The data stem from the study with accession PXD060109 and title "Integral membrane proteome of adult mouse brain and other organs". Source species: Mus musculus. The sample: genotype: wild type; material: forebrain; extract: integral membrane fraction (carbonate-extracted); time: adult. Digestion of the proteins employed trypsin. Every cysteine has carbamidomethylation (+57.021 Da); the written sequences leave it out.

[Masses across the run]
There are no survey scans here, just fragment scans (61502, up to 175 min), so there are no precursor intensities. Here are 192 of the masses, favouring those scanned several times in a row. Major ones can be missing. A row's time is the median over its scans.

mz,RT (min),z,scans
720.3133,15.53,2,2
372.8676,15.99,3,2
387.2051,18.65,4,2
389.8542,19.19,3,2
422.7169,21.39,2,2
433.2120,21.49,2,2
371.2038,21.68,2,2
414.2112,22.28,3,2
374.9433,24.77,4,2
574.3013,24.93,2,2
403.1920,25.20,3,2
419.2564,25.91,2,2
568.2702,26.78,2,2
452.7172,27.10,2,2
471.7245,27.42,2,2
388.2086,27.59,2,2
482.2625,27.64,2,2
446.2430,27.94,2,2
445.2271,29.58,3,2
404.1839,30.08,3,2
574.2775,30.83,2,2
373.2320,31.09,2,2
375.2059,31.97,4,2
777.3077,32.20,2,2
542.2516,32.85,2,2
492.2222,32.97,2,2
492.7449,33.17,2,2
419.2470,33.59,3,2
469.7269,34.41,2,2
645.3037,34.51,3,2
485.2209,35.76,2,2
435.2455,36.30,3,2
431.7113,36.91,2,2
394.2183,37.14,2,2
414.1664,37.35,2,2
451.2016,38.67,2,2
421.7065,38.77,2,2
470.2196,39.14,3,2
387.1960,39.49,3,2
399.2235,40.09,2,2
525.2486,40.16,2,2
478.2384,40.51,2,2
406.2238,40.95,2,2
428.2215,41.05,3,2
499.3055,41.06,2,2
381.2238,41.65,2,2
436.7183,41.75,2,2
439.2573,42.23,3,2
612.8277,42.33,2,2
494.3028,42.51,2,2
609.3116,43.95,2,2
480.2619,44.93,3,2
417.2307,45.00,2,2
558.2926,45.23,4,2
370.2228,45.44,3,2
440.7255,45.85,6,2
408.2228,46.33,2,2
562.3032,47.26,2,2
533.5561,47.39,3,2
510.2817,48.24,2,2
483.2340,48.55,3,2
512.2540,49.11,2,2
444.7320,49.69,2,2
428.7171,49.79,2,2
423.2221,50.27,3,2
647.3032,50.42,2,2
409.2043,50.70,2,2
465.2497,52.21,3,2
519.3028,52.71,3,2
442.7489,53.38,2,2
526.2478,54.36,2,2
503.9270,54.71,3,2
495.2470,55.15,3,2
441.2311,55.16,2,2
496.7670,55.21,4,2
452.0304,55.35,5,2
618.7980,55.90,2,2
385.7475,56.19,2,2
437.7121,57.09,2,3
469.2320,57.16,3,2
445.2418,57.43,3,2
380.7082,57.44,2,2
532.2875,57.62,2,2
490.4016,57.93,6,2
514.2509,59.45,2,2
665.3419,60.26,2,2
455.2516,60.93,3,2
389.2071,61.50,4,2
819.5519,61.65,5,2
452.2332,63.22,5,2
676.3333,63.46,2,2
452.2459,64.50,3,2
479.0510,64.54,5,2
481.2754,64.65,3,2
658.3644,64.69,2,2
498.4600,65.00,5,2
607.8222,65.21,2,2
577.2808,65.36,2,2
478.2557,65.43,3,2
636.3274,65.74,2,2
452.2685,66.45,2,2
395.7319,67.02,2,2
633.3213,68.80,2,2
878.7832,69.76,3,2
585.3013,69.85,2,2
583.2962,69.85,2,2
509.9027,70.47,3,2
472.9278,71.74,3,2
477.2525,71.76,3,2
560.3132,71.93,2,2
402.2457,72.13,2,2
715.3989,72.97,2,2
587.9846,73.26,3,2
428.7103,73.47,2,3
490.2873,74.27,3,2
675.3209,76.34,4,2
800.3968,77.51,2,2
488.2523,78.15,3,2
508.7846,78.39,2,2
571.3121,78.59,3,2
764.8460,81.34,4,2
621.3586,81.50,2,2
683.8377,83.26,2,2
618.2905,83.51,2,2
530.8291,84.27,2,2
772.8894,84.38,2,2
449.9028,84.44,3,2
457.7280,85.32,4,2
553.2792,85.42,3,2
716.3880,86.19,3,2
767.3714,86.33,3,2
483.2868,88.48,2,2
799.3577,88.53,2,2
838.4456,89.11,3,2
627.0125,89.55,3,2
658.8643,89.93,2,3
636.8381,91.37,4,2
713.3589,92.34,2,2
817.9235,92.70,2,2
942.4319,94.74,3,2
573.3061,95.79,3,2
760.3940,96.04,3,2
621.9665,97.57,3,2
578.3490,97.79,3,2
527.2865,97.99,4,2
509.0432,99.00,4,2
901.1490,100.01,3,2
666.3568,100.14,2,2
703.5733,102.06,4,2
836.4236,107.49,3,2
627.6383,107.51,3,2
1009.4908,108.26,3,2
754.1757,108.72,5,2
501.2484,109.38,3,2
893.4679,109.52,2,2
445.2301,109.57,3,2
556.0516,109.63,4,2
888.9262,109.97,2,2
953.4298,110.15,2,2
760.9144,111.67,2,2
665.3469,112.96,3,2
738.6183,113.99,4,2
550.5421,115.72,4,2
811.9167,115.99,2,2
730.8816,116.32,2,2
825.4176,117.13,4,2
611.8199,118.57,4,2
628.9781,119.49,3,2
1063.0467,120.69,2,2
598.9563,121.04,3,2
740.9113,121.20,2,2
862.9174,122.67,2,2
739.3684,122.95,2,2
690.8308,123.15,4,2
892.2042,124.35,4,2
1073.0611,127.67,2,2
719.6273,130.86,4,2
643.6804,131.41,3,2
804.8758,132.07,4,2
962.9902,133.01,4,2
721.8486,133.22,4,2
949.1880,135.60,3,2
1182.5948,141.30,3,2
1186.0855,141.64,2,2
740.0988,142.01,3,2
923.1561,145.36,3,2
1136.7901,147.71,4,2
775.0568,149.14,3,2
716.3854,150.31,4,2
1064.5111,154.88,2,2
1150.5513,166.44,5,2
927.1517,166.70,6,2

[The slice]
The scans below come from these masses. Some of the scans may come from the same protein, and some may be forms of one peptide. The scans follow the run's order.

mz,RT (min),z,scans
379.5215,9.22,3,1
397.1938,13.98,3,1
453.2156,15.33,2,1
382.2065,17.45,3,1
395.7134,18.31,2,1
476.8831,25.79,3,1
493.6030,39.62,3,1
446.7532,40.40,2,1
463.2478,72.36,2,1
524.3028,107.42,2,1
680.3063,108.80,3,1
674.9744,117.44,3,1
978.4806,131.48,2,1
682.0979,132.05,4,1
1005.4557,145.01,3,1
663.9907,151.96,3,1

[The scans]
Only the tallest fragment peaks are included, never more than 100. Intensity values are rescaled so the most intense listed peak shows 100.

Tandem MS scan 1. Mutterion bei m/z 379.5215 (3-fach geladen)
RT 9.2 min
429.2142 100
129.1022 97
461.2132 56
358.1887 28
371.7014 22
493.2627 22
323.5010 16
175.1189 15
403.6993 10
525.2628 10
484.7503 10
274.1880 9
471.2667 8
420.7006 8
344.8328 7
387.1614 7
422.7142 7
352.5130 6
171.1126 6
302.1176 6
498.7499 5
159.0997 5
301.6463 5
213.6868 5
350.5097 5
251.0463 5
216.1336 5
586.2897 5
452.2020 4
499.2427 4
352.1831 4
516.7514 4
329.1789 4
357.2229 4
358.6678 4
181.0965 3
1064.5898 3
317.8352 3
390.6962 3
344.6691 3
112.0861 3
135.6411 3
Annotation:
| m/z | ion |
|---|---|
| 429.21 | y7-CH4SO 2+ |
| 461.21 | y7 2+ |
| 358.19 | precursor-CH4SO 3+ |
| 371.70 | y6-CH4SO 2+ |
| 493.26 | y8-CH4SO 2+ |
| 175.12 | y1 |
| 403.70 | y6 2+ |
| 525.26 | y8 2+ |
| 274.19 | y2 |
| 471.27 | y4-CH4SO |
| 387.16 | int DRD |
| 301.65 | b5 2+ |
| 350.51 | y8 3+ |
| 216.13 | b2 |
| 586.29 | y5-CH4SO |
| 452.20 | y7-H2O 2+ |
| 516.75 | y8-NH3 2+ |
| 357.22 | y3-CH4SO |
| 358.67 | b6 2+ |
| 112.09 | imm R-NH3 |
Call: SKDRDNM[Oxidation]VR
Reliability: high, 99%

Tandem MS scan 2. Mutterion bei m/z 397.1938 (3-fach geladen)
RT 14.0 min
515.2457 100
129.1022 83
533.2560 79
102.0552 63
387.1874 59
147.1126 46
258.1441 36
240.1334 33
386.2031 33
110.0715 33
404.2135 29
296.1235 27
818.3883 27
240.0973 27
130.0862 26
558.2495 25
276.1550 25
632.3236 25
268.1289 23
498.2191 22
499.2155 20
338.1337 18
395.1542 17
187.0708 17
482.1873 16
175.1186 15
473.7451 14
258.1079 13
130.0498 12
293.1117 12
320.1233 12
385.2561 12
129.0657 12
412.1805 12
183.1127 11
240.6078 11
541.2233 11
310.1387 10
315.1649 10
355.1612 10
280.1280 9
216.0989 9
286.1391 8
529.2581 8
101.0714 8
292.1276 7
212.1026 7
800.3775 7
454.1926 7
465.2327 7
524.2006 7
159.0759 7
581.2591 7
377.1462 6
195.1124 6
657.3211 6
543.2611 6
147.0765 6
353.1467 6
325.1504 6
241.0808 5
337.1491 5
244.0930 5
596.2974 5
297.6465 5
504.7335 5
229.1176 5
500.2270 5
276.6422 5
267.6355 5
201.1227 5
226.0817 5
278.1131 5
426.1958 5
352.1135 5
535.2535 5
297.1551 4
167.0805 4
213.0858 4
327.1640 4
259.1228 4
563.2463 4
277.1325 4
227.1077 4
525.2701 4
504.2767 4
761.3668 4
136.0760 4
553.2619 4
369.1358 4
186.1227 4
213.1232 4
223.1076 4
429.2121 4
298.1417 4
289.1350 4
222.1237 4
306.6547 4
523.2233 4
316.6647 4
Annotation:
| m/z | ion |
|---|---|
| 515.25 | y4-H2O |
| 129.10 | y1-H2O |
| 533.26 | y4 |
| 102.06 | imm E |
| 387.19 | y3-NH3 |
| 147.11 | y1 |
| 258.14 | y2-H2O |
| 386.20 | y3-H2O |
| 404.21 | y3 |
| 818.39 | y7 |
| 240.10 | int EQ-H2O |
| 130.09 | y1-NH3 |
| 558.25 | b5 |
| 276.16 | y2 |
| 632.32 | y5 |
| 268.13 | int GEV-H2O |
| 187.07 | int GE |
| 473.75 | y8 2+ |
| 258.11 | int EQ |
| 412.18 | b4-NH3 |
| 541.22 | b5-NH3 |
| 315.16 | int EKG |
| 355.16 | b3-NH3 |
| 216.10 | a2 |
| 286.14 | int GEV |
| 529.26 | y9-H2O 2+ |
| 101.07 | imm Q |
| 800.38 | y7-H2O |
| 465.23 | y8-NH3 2+ |
| 159.08 | int GE-CO |
| 657.32 | b6 |
| 244.09 | b2 |
| 229.12 | int EV |
| 201.12 | int EV-CO |
| 226.08 | b2-H2O |
| 297.16 | int EKG-H2O |
| 761.37 | y6 |
| 186.12 | int KG |
| 429.21 | b4 |
| 316.66 | y5 2+ |
Call: NEKGEVEQEK
Reliability: high, 99%

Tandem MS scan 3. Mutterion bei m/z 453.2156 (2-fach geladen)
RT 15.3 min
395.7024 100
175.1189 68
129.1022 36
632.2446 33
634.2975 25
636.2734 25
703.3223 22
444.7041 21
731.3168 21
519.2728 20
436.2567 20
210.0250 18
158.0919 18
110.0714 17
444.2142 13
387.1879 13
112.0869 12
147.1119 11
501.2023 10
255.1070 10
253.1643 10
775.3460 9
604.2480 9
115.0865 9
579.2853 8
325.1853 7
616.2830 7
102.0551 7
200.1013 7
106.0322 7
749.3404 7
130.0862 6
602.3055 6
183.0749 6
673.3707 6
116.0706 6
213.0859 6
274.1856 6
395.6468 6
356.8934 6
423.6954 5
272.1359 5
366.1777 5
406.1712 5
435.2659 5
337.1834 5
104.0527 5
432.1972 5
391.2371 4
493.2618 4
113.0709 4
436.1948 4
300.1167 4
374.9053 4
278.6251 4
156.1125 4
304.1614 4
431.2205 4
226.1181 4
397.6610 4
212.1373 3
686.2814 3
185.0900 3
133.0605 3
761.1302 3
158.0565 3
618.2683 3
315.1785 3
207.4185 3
Annotation:
| m/z | ion |
|---|---|
| 395.70 | y6 2+ |
| 175.12 | y1 |
| 632.24 | b5 |
| 634.30 | y5 |
| 703.32 | a6 |
| 444.70 | precursor-NH3 2+ |
| 731.32 | b6 |
| 519.27 | y4 |
| 158.09 | y1-NH3 |
| 444.21 | precursor-H2O 2+ |
| 387.19 | y6-NH3 2+ |
| 112.09 | imm R-NH3 |
| 501.20 | b4 |
| 255.11 | b2-NH3 |
| 604.25 | a5 |
| 616.28 | y5-H2O |
| 274.19 | y2 |
| 272.14 | b2 |
| 104.05 | imm M |
Call: DRDNMVR
Reliability: high, 99%

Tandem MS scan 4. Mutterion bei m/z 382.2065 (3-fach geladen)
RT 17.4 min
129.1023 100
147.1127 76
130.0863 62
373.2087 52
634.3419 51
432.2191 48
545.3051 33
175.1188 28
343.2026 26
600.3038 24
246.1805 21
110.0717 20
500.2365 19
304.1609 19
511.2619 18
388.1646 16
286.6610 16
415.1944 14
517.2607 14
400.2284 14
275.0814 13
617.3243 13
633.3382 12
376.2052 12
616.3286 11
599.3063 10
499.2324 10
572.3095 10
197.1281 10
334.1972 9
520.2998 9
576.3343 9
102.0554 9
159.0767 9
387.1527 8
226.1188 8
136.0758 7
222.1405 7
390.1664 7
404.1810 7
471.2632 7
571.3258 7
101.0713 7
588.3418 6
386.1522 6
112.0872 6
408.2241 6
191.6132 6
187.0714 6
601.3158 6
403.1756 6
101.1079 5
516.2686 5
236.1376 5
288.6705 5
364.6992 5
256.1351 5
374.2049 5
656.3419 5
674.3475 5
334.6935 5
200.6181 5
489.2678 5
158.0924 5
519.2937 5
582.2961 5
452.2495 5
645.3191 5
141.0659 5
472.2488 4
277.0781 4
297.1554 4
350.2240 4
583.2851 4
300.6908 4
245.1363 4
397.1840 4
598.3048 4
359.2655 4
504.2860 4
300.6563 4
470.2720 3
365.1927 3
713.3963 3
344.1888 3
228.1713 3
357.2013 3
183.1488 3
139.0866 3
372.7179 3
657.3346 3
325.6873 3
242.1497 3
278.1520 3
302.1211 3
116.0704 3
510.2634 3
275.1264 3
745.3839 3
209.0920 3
Annotation:
| m/z | ion |
|---|---|
| 432.22 | y3 |
| 545.31 | y4 |
| 175.12 | y1 |
| 600.30 | b5 |
| 500.24 | int ELQE |
| 304.16 | y2 |
| 415.19 | y3-NH3 |
| 400.23 | b3 |
| 376.21 | precursor-H2O 3+ |
| 102.06 | imm E |
| 471.26 | b4 |
| 101.07 | imm Q |
| 112.09 | imm R-NH3 |
| 191.61 | b3-H2O 2+ |
| 101.11 | imm K |
| 236.14 | b4 2+ |
| 656.34 | y5-H2O |
| 674.35 | y5 |
| 200.62 | b3 2+ |
| 158.09 | y1-NH3 |
| 582.30 | b5-H2O |
| 583.29 | b5-NH3 |
| 300.66 | b5 2+ |
| 713.40 | b6 |
| 357.20 | b6 2+ |
| 745.38 | y6 |
Call: RKDAELQER
Reliability: high, 99%

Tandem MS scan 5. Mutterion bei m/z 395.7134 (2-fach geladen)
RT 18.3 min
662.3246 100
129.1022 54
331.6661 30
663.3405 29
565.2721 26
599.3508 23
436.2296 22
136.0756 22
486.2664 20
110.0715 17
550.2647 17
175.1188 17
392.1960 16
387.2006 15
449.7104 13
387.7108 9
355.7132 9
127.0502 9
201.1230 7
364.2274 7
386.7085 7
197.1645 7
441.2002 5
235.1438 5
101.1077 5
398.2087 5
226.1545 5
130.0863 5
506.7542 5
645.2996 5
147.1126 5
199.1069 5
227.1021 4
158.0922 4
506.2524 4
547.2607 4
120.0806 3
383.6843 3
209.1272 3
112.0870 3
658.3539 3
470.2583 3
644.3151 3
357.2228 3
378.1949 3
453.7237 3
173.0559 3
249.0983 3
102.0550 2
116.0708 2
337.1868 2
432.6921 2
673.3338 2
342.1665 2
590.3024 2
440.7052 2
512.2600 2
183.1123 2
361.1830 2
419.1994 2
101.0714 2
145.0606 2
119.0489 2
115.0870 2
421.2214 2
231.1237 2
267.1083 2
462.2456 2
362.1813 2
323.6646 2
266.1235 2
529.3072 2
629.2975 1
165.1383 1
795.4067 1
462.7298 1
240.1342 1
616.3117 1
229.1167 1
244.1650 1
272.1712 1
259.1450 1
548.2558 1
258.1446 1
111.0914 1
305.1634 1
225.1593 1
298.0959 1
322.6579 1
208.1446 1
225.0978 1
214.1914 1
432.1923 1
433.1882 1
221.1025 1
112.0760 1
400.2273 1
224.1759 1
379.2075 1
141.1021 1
Annotation:
| m/z | ion |
|---|---|
| 662.32 | y6 |
| 331.67 | y6 2+ |
| 565.27 | y5 |
| 436.23 | y4 |
| 175.12 | y1 |
| 387.20 | precursor-NH3 2+ |
| 386.71 | precursor-H2O 2+ |
| 101.11 | a1 |
| 226.15 | b2 |
| 645.30 | y6-NH3 |
| 158.09 | y1-NH3 |
| 547.26 | y5-H2O |
| 120.08 | imm F |
| 209.13 | b2-NH3 |
| 112.09 | imm R-NH3 |
| 644.32 | y6-H2O |
| 102.06 | imm E |
| 337.19 | b3-H2O |
| 419.20 | y4-NH3 |
| 362.18 | y3-NH3 |
| 616.31 | b6 |
| 305.16 | y2-NH3 |
| 322.66 | y6-H2O 2+ |
| 208.14 | b2-H2O |
| 379.21 | y3 |
Call: KPEGGFR
Reliability: high, 99%

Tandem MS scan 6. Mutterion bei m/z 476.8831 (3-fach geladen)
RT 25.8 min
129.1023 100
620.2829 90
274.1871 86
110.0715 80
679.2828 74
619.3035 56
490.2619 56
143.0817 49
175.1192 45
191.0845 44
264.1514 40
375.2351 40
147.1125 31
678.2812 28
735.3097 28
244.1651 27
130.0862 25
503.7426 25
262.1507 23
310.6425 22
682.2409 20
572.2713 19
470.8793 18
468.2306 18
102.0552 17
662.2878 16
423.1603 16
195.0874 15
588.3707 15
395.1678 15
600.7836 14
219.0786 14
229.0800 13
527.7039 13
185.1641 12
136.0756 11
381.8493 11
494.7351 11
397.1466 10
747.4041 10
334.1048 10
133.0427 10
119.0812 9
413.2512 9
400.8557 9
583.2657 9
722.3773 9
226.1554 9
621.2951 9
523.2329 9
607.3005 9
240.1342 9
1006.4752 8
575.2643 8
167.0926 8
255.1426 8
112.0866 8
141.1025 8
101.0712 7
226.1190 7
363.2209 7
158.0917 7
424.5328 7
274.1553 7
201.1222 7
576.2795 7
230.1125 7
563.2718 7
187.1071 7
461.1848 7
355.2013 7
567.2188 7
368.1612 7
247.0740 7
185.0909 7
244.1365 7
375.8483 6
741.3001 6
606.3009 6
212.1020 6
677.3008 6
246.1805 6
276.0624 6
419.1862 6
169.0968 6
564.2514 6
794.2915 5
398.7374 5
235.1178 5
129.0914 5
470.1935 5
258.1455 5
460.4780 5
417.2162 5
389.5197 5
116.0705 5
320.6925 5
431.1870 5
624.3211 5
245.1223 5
Annotation:
| m/z | ion |
|---|---|
| 110.07 | imm H |
| 619.30 | y5 |
| 490.26 | y4 |
| 175.12 | y1 |
| 375.24 | y3 |
| 503.74 | y9 2+ |
| 262.15 | y2 |
| 682.24 | b7 |
| 572.27 | y10 2+ |
| 470.88 | precursor-H2O 3+ |
| 102.06 | imm E |
| 423.16 | b4 |
| 395.17 | a4 |
| 600.78 | y11 2+ |
| 229.08 | b2 |
| 527.70 | b10 2+ |
| 381.85 | y10 3+ |
| 494.74 | y9-H2O 2+ |
| 397.15 | int HGSD |
| 747.40 | y6 |
| 400.86 | y11 3+ |
| 1006.48 | y9 |
| 112.09 | imm R-NH3 |
| 158.09 | y1-NH3 |
| 563.27 | y10-H2O 2+ |
| 461.18 | b9-H2O 2+ |
| 567.22 | b6 |
| 244.14 | y2-H2O |
| 470.19 | b9 2+ |
| 245.12 | y2-NH3 |
Call: [Formyl]-EAGHGSDKEDISR
Reliability: fairly high, 85%

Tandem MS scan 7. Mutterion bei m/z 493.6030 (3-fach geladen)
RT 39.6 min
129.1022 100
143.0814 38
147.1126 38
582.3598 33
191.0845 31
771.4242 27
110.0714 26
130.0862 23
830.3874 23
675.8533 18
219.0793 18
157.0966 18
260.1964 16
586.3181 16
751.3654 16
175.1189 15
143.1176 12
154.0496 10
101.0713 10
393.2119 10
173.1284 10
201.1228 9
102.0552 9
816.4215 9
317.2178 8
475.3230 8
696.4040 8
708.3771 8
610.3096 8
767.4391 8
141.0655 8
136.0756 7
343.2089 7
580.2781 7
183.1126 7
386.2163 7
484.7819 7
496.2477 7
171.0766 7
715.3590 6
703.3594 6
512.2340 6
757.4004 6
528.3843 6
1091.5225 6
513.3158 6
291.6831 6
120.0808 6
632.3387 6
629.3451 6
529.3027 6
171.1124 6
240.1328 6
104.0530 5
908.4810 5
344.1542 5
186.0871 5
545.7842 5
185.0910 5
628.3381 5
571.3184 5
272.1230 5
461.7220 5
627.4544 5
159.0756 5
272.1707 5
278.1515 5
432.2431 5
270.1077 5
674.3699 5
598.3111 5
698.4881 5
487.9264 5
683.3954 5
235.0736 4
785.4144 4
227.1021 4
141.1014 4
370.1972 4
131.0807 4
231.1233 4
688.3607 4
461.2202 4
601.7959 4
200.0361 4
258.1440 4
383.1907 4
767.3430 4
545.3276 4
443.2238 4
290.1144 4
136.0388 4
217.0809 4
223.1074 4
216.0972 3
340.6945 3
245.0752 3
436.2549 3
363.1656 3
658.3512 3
Annotation:
| m/z | ion |
|---|---|
| 129.10 | y1-H2O |
| 147.11 | y1 |
| 771.42 | y7 |
| 110.07 | imm H |
| 130.09 | y1-NH3 |
| 675.85 | y13 2+ |
| 260.20 | y2 |
| 101.07 | imm Q |
| 102.06 | imm E |
| 708.38 | b7 |
| 610.31 | b12 2+ |
| 386.22 | y7 2+ |
| 496.25 | b10 2+ |
| 512.23 | int PEGVE |
| 632.34 | y12 2+ |
| 908.48 | y8 |
| 344.15 | int SGAQ |
| 545.78 | b11 2+ |
| 571.32 | b6 |
| 674.37 | y6 |
| 487.93 | precursor-NH3 3+ |
| 601.80 | b12-NH3 2+ |
| 383.19 | int PEGV |
| 545.33 | y5 |
| 216.10 | int SGA |
Call: KSGAQVHPEGVELK
Reliability: high, 99%

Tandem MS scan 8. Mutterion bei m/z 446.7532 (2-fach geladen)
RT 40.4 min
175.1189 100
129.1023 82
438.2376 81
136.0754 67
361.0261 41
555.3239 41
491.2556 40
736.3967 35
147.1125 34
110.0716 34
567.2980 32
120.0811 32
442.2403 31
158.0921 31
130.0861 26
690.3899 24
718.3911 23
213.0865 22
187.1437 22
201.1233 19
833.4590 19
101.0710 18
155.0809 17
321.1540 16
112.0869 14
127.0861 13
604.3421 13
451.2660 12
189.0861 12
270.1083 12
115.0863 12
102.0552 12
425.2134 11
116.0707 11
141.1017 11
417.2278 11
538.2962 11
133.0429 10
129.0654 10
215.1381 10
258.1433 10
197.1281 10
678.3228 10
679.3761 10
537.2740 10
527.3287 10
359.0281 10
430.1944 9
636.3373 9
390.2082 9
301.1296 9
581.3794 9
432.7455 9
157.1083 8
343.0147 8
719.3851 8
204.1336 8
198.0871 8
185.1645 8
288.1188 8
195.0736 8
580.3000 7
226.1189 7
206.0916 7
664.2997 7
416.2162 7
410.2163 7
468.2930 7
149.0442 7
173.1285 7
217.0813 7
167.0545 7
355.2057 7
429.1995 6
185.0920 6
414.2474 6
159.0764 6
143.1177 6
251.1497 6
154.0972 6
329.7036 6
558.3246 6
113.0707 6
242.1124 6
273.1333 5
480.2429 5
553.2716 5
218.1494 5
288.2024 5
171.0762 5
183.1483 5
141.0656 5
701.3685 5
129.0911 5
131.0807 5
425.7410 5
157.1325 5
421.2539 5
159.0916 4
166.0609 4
Annotation:
| m/z | ion |
|---|---|
| 175.12 | y1 |
| 438.24 | precursor-NH3 2+ |
| 136.08 | imm Y |
| 555.32 | b5 |
| 736.40 | y6 |
| 442.24 | b4 |
| 158.09 | y1-NH3 |
| 690.39 | a6 |
| 718.39 | b6 |
| 321.15 | y2-NH3 |
| 112.09 | imm R-NH3 |
| 451.27 | y3 |
| 102.06 | imm E |
| 425.21 | b4-NH3 |
| 538.30 | b5-NH3 |
| 679.38 | y5 |
| 527.33 | a5 |
| 157.11 | y1-H2O |
| 414.25 | a4 |
Call: RGVELYR
Reliability: high, 99%

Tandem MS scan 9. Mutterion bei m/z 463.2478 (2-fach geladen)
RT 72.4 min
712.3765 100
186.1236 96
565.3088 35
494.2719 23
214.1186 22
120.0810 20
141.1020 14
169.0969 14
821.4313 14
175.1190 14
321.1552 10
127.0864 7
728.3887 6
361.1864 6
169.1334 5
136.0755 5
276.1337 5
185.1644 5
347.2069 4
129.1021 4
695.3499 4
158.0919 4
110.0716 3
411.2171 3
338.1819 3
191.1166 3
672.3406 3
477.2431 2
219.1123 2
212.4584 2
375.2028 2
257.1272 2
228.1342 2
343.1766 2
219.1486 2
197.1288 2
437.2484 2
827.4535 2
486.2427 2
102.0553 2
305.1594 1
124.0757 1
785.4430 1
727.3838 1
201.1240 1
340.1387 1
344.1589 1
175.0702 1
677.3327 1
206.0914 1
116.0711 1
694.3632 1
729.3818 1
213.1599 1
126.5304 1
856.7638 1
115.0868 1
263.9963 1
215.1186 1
Annotation:
| m/z | ion |
|---|---|
| 712.38 | y6 |
| 186.12 | a2 |
| 565.31 | y5 |
| 494.27 | y4 |
| 214.12 | b2 |
| 120.08 | imm F |
| 175.12 | y1 |
| 321.16 | y2-NH3 |
| 361.19 | b3 |
| 136.08 | imm Y |
| 276.13 | int FAG |
| 695.35 | y6-NH3 |
| 158.09 | y1-NH3 |
| 338.18 | y2 |
| 191.12 | int FA-CO |
| 477.24 | y4-NH3 |
| 219.11 | int FA |
| 375.20 | int VFAG |
| 228.13 | int AGV |
| 343.18 | b3-H2O |
| 437.25 | y3 |
| 344.16 | b3-NH3 |
Call: NVFAGVYR
Reliability: high, 99%

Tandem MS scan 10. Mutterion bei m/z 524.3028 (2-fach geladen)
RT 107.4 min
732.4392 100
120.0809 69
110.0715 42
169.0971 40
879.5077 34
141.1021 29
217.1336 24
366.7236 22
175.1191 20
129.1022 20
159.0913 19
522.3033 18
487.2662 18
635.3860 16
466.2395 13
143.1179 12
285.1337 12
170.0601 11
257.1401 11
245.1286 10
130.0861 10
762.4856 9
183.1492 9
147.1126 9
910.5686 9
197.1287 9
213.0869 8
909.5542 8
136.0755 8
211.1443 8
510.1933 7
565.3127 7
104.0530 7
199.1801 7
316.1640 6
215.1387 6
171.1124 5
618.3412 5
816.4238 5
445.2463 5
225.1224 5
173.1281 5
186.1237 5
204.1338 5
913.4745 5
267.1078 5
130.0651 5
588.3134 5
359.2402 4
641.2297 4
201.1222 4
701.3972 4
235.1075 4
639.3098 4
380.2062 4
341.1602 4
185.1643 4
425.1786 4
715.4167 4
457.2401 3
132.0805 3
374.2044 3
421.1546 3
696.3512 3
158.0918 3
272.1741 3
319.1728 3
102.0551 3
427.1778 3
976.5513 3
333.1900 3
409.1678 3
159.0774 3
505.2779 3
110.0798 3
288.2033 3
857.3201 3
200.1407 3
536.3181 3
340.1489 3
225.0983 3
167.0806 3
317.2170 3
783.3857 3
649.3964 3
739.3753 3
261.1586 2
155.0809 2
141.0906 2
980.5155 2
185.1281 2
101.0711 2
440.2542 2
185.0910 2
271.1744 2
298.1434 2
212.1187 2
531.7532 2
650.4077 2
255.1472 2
Annotation:
| m/z | ion |
|---|---|
| 732.44 | y6 |
| 120.08 | imm F |
| 169.10 | b2 |
| 879.51 | y7 |
| 141.10 | a2 |
| 217.13 | int PF-CO |
| 366.72 | y6 2+ |
| 175.12 | y1 |
| 522.30 | y4 |
| 635.39 | y5 |
| 245.13 | int PF |
| 183.15 | int PL-CO |
| 136.08 | imm Y |
| 211.14 | int PL |
| 316.16 | b3 |
| 445.25 | int PLYA |
| 359.24 | y3 |
| 235.11 | int YA |
| 715.42 | y6-NH3 |
| 374.20 | int PLY |
| 158.09 | y1-NH3 |
| 505.28 | y4-NH3 |
| 288.20 | y2 |
| 185.13 | int AL |
| 440.25 | y7 2+ |
| 271.17 | y2-NH3 |
Call: APFPLYALR
Reliability: high, 99%
Likely interfering peptide: ELDSITPDITPGWK [z=3] - y1 147.11, y2 333.19, y4 487.27, y5 588.31, y6 701.40, y7 816.42, y8 913.47

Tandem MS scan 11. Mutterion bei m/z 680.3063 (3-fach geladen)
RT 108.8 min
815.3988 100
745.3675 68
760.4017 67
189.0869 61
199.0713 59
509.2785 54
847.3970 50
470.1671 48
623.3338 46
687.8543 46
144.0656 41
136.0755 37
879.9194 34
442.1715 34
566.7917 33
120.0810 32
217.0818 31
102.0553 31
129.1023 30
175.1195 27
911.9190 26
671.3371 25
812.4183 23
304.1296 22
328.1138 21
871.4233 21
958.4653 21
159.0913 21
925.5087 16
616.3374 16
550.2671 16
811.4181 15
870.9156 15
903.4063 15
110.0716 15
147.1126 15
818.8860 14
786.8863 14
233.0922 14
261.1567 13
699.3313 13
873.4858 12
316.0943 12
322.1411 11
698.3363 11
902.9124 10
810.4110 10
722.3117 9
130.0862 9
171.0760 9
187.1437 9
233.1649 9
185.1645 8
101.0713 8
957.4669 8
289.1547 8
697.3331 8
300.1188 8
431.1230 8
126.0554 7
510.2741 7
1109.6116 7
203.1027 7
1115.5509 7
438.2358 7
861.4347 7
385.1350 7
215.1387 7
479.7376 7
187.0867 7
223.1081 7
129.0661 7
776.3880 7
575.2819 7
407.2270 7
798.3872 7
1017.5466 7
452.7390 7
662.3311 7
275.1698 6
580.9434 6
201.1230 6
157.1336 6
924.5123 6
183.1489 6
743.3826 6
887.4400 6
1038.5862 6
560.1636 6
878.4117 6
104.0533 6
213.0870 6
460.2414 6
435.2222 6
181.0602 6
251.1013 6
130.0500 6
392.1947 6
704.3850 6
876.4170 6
Annotation:
| m/z | ion |
|---|---|
| 815.40 | y14-CH4SO 2+ |
| 745.37 | y12 2+ |
| 189.09 | a2 |
| 199.07 | b2-H2O |
| 509.28 | y8 2+ |
| 847.40 | y14 2+ |
| 623.33 | y10 2+ |
| 687.85 | y11 2+ |
| 879.92 | y15-CH4SO 2+ |
| 566.79 | y9 2+ |
| 217.08 | b2 |
| 102.06 | imm E |
| 175.12 | y1 |
| 911.92 | y15 2+ |
| 328.11 | b3-H2O |
| 903.41 | y15-NH3 2+ |
| 818.89 | y13 2+ |
| 786.89 | y13-CH4SO 2+ |
| 902.91 | y15-H2O 2+ |
| 1115.55 | y9-NH3 |
| 385.14 | b4-H2O |
| 1017.55 | y8 |
| 452.74 | y7 2+ |
| 887.44 | y7-NH3 |
| 104.05 | imm M |
| 704.39 | y5 |
Call: DTEGM[Oxidation]DEIDLAEMELRR
Reliability: high, 99%
Likely interfering peptide: YSALIIGMAYGAK [z=2] - y1 147.11, b2 251.10, y3 275.17, b3 322.14, b4 435.22, y4 438.24, y7 697.33, y8 810.41

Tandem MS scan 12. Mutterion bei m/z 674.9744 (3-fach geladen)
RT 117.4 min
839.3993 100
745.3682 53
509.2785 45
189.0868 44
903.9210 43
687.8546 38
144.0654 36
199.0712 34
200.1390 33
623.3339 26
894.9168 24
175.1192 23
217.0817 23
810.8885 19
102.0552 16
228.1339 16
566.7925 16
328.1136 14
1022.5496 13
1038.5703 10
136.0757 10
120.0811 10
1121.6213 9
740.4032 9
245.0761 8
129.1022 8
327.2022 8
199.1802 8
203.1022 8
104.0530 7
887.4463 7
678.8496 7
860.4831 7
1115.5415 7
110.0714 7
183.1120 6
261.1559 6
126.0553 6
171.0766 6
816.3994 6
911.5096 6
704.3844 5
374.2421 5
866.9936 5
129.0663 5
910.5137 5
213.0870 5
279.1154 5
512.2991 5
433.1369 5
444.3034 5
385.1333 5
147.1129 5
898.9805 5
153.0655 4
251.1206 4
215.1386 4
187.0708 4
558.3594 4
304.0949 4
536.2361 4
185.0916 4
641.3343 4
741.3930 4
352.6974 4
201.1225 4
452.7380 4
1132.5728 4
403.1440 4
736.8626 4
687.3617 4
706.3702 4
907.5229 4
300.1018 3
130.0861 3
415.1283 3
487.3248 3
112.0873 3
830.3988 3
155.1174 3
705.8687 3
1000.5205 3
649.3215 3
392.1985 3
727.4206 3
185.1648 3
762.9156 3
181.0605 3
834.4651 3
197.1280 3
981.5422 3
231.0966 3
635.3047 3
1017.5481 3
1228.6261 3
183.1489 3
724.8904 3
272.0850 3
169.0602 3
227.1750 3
Compared with scan 11, this peptide measures about 16.00 Da lighter. Recurring here: that scan's y5, y7 2+, y8, y8 2+, y9 2+, y10 2+, y11 2+ and y12 2+. Shifted by that mass, divided by the ion's charge: scan 11's y13 2+ to 810.89, y14 2+ to 839.40, y15 2+ to 903.92.
Annotation:
| m/z | ion |
|---|---|
| 839.40 | y14 2+ |
| 745.37 | y12 2+ |
| 509.28 | y8 2+ |
| 189.09 | a2 |
| 903.92 | y15 2+ |
| 687.85 | y11 2+ |
| 199.07 | b2-H2O |
| 623.33 | y10 2+ |
| 894.92 | y15-H2O 2+ |
| 175.12 | y1 |
| 217.08 | b2 |
| 810.89 | y13 2+ |
| 102.06 | imm E |
| 566.79 | y9 2+ |
| 328.11 | b3-H2O |
| 245.08 | int DE |
| 203.10 | int TE-CO |
| 104.05 | imm M |
| 887.45 | y7-NH3 |
| 678.85 | y11-H2O 2+ |
| 1115.54 | y9-NH3 |
| 816.40 | y6-NH3 |
| 704.38 | y5 |
| 213.09 | int TE-H2O |
| 433.14 | int EGMD |
| 444.30 | y3 |
| 385.13 | b4-H2O |
| 187.07 | int EG |
| 304.09 | int GMD |
| 352.70 | y5 2+ |
| 452.74 | y7 2+ |
| 1132.57 | y9 |
| 403.14 | b4 |
| 687.36 | y5-NH3 |
| 112.09 | imm R-NH3 |
| 830.40 | y14-H2O 2+ |
| 1000.52 | y8-NH3 |
| 231.10 | int TE |
| 1017.55 | y8 |
| 1228.63 | y10-NH3 |
| 169.06 | int EG-H2O |
Call: DTEGMDEIDLAEMELRR
Reliability: high, 99%

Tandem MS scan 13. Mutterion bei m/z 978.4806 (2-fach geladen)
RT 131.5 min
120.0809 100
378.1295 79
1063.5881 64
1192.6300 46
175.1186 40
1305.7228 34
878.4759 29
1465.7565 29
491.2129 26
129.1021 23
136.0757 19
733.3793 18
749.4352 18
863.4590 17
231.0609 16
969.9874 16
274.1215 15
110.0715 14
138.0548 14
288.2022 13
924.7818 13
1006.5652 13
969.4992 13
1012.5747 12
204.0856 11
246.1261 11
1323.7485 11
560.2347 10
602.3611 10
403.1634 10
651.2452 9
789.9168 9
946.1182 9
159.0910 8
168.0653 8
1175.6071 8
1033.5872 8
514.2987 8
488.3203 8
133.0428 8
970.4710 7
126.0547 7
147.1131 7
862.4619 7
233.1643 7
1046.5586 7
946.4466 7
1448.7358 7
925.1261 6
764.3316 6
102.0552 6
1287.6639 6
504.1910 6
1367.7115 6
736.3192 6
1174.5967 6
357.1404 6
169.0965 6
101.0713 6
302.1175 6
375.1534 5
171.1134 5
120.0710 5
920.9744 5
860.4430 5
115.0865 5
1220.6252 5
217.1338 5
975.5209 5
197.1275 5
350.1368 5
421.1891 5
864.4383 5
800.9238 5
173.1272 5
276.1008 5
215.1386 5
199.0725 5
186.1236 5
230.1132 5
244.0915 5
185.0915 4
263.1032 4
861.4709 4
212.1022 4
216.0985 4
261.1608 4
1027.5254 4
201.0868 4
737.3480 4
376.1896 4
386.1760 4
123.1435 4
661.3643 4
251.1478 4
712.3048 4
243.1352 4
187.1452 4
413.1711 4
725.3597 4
Annotation:
| m/z | ion |
|---|---|
| 120.08 | imm F |
| 378.13 | b3 |
| 1063.59 | y9 |
| 1192.63 | y10 |
| 175.12 | y1 |
| 1305.72 | y11 |
| 878.48 | y7 |
| 1465.76 | y12 |
| 491.21 | b4 |
| 733.38 | y12 2+ |
| 749.44 | y6 |
| 863.46 | y14 2+ |
| 231.06 | b2 |
| 274.12 | int LC |
| 288.20 | y2 |
| 1006.57 | y8 |
| 246.13 | int LC-CO |
| 602.36 | y5 |
| 403.16 | int CLE |
| 651.25 | b5 |
| 789.92 | y13 2+ |
| 1175.61 | y10-NH3 |
| 488.32 | y4 |
| 133.04 | imm C(cam) |
| 233.16 | int FL-CO |
| 1046.56 | y9-NH3 |
| 1448.74 | y12-NH3 |
| 764.33 | b6 |
| 102.06 | imm E |
| 920.97 | y15 2+ |
| 350.14 | a3 |
| 421.19 | int FLC |
| 215.14 | int LE-CO |
| 186.12 | int GK |
| 263.10 | int DF |
| 261.16 | int FL |
| 376.19 | int DFL |
| 243.14 | int LE |
Call: DDFLCLEGKEFNSLIR
Reliability: high, 99%

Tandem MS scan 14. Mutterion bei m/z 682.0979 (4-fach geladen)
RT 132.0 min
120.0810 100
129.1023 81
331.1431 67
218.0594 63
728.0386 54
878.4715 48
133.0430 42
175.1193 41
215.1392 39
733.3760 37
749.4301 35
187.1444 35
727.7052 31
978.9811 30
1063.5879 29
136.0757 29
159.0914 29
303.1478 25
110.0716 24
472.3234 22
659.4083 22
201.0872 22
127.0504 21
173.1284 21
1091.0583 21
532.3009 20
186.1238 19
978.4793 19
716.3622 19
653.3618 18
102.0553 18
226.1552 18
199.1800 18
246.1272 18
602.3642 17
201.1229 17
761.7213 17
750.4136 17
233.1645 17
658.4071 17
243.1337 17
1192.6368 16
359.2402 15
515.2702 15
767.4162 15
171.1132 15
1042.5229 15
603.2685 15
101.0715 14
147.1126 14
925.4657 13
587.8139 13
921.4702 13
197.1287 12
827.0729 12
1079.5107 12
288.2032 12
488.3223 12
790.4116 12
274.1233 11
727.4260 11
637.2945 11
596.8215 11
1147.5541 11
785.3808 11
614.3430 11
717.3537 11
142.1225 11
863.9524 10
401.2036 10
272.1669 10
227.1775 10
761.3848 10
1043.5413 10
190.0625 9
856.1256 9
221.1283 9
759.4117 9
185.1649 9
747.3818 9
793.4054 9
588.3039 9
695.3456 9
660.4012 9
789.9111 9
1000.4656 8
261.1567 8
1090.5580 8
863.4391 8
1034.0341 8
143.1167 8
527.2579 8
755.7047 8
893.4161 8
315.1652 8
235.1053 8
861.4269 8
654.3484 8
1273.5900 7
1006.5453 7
Relative to scan 13, this peptide measures about 769.42 Da heavier. Recurring here: scan 13's y5, y6, y7, y9, y10, y12 2+, y13 2+ and y14 2+. Shifted by that mass: that scan's b2 to 1000.47 (b9 here), b3 to 1147.55 (b10 here).
Annotation:
| m/z | ion |
|---|---|
| 120.08 | imm F |
| 331.14 | b3 |
| 218.06 | b2 |
| 728.04 | y18 3+ iso1 |
| 878.47 | y7 |
| 133.04 | a1 |
| 175.12 | y1 |
| 215.14 | int LT |
| 733.38 | y12 2+ |
| 749.43 | y6 |
| 187.14 | int LT-CO |
| 727.71 | y18 3+ |
| 978.98 | y16 2+ iso1 |
| 1063.59 | y9 |
| 303.15 | a3 |
| 173.13 | int SL-CO |
| 1091.06 | y18 2+ |
| 532.30 | y9 2+ |
| 186.12 | int GK |
| 978.48 | y16 2+ |
| 716.36 | int PKDDFL |
| 653.36 | y11 2+ |
| 102.06 | imm E |
| 226.16 | int PK |
| 199.18 | int IL-CO |
| 246.13 | int LC-CO |
| 602.36 | y5 |
| 201.12 | int SL |
| 761.72 | y19 3+ iso1 |
| 243.13 | int LE |
| 1192.64 | y10 |
| 171.11 | int GI |
| 1042.52 | y17 2+ |
| 587.81 | y10-H2O 2+ |
| 197.13 | int LT-H2O |
| 288.20 | y2 |
| 488.32 | y4 |
| 790.41 | y13 2+ iso1 |
| 274.12 | int LC |
| 596.82 | y10 2+ |
| 1147.55 | b10 |
| 227.18 | int IL |
| 761.38 | y19 3+ |
| 190.06 | a2 |
| 588.30 | y10-NH3 2+ |
| 695.35 | y17 3+ |
| 789.91 | y13 2+ |
| 1000.47 | b9 |
| 863.44 | y14 2+ |
| 1034.03 | y17-NH3 2+ |
| 143.12 | int GI-CO |
| 527.26 | b5-H2O |
| 315.17 | int EGK |
Call: CGILTPKDDFLCLEGKEFNSLIR
Reliability: high, 99%

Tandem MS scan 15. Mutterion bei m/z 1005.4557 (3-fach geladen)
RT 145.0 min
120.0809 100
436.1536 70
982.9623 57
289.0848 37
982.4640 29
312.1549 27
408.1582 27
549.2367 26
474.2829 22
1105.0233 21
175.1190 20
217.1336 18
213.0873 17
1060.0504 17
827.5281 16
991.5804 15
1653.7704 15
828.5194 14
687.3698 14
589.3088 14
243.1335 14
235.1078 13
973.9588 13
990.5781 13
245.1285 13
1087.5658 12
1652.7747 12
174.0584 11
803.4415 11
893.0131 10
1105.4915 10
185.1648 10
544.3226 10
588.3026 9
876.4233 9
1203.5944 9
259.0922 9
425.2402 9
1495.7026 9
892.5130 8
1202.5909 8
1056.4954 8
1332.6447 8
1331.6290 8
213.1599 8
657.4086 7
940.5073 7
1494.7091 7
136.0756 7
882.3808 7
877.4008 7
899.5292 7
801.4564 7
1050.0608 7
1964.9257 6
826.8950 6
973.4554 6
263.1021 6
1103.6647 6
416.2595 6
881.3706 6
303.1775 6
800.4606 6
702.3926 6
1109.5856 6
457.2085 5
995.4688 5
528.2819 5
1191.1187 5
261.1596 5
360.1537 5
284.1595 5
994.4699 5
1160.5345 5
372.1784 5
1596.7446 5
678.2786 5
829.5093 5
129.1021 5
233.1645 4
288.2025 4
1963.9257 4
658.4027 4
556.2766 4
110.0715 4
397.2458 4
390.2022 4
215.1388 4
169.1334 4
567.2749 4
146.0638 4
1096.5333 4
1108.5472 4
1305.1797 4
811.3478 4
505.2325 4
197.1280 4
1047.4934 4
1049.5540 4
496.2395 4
Annotation:
| m/z | ion |
|---|---|
| 120.08 | imm F |
| 436.15 | b3 |
| 982.96 | y16 2+ iso1 |
| 289.08 | b2 |
| 982.46 | y16 2+ |
| 312.15 | int PDV |
| 408.16 | a3 |
| 549.24 | b4 |
| 474.28 | y3 |
| 175.12 | y1 |
| 217.13 | int PF-CO |
| 213.09 | int PD |
| 1653.77 | y13 iso1 |
| 589.31 | y4 |
| 243.13 | int LE |
| 235.11 | int DF-CO |
| 973.96 | y16-NH3 2+ |
| 245.13 | int PF |
| 1087.57 | y8 |
| 1652.77 | y13 |
| 174.06 | b1 |
| 803.44 | y6 |
| 876.42 | y14 2+ |
| 1203.59 | y9 iso1 |
| 259.09 | int EE |
| 1495.70 | y11 iso1 |
| 1202.59 | y9 |
| 1331.63 | y10 |
| 940.51 | y7 |
| 1494.71 | y11 |
| 136.08 | imm Y |
| 1964.93 | y16 iso1 |
| 826.90 | y13 2+ |
| 973.46 | y16-H2O 2+ |
| 263.10 | int DF |
| 702.39 | y5 |
| 457.21 | int PFPD |
| 528.28 | int IDWL |
| 261.16 | int FL |
| 360.15 | int FPD |
| 1160.53 | y19-NH3 2+ |
| 372.18 | int LEE |
| 678.28 | b5 |
| 233.16 | int FL-CO |
| 288.20 | y2 |
| 1963.93 | y16 |
| 556.28 | int PFPDV |
| 110.07 | imm H |
| 390.20 | int FLE |
| 215.14 | int TI |
| 146.06 | a1 |
| 505.23 | int DFLE |
| 197.13 | int TI-H2O |
| 1047.49 | y17-NH3 2+ |
Call: [Acetyl]-MDFLEEPFPDVGTYEDFHTIDWLR
Reliability: high, 99%

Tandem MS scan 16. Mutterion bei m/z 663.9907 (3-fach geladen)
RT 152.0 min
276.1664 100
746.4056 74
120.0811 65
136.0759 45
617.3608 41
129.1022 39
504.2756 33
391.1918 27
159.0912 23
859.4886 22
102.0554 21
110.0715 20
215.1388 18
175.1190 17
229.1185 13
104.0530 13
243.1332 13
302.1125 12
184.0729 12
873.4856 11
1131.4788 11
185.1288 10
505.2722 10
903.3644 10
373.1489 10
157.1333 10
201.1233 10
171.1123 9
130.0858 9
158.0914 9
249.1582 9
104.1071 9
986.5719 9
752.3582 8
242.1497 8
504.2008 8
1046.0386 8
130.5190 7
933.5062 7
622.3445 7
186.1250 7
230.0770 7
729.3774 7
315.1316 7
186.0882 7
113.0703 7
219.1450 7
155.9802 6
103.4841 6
Annotation:
| m/z | ion |
|---|---|
| 276.17 | y2 |
| 746.41 | y6 |
| 617.36 | y5 |
| 504.28 | y4 |
| 391.19 | y3 |
| 159.09 | imm W |
| 859.49 | y7 |
| 102.06 | imm E |
| 215.14 | int LE-CO |
| 175.12 | y1 |
| 229.12 | int DL |
| 104.05 | imm M |
| 243.13 | int LE |
| 1131.48 | b10 |
| 903.36 | b8 |
| 373.15 | int WAD |
| 201.12 | int DL-CO |
| 171.11 | int GL |
| 158.09 | y1-NH3 |
| 230.08 | int ND |
| 729.38 | y6-NH3 |
Call: DGLNDMWADLLELIDTR
Reliability: high, 98%

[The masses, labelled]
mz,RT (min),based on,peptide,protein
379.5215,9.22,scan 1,SKDRDNM[Oxidation]VR,Atp2b4
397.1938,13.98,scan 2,NEKGEVEQEK,Atp2b4
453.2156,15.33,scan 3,DRDNMVR,Atp2b4
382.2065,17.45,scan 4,RKDAELQER,Prkg2
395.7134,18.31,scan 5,KPEGGFR,Atp2b4
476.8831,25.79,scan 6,[Formyl]-EAGHGSDKEDISR,Atp2b4
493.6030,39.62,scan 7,KSGAQVHPEGVELK,Preb
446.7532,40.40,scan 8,RGVELYR,Preb
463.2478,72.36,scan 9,NVFAGVYR,Atp2b4
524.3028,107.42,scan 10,APFPLYALR,Preb
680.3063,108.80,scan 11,DTEGM[Oxidation]DEIDLAEMELRR,Atp2b4
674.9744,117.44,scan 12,DTEGMDEIDLAEMELRR,Atp2b4
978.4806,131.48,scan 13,DDFLCLEGKEFNSLIR,Atp2b4
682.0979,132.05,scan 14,CGILTPKDDFLCLEGKEFNSLIR,Atp2b4
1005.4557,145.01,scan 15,[Acetyl]-MDFLEEPFPDVGTYEDFHTIDWLR,Clcn4
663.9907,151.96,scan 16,DGLNDMWADLLELIDTR,Sptb

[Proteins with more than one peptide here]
- Scans 1, 2, 3, 5, 6, 9, 11, 12, 13 and 14: 9 peptides of Plasma membrane calcium-transporting ATPase 4 (Atp2b4, Q6Q477). These scans cover residues 582-588, 617-625, 711-743, 987-994 and 1060-1089 of its 1205 residues.
- Scans 7, 8 and 10: 3 peptides of Guanine nucleotide-exchange factor SEC12 (Preb, Q9WUQ2). These scans cover residues 5-20 and 127-140 of its 417 residues.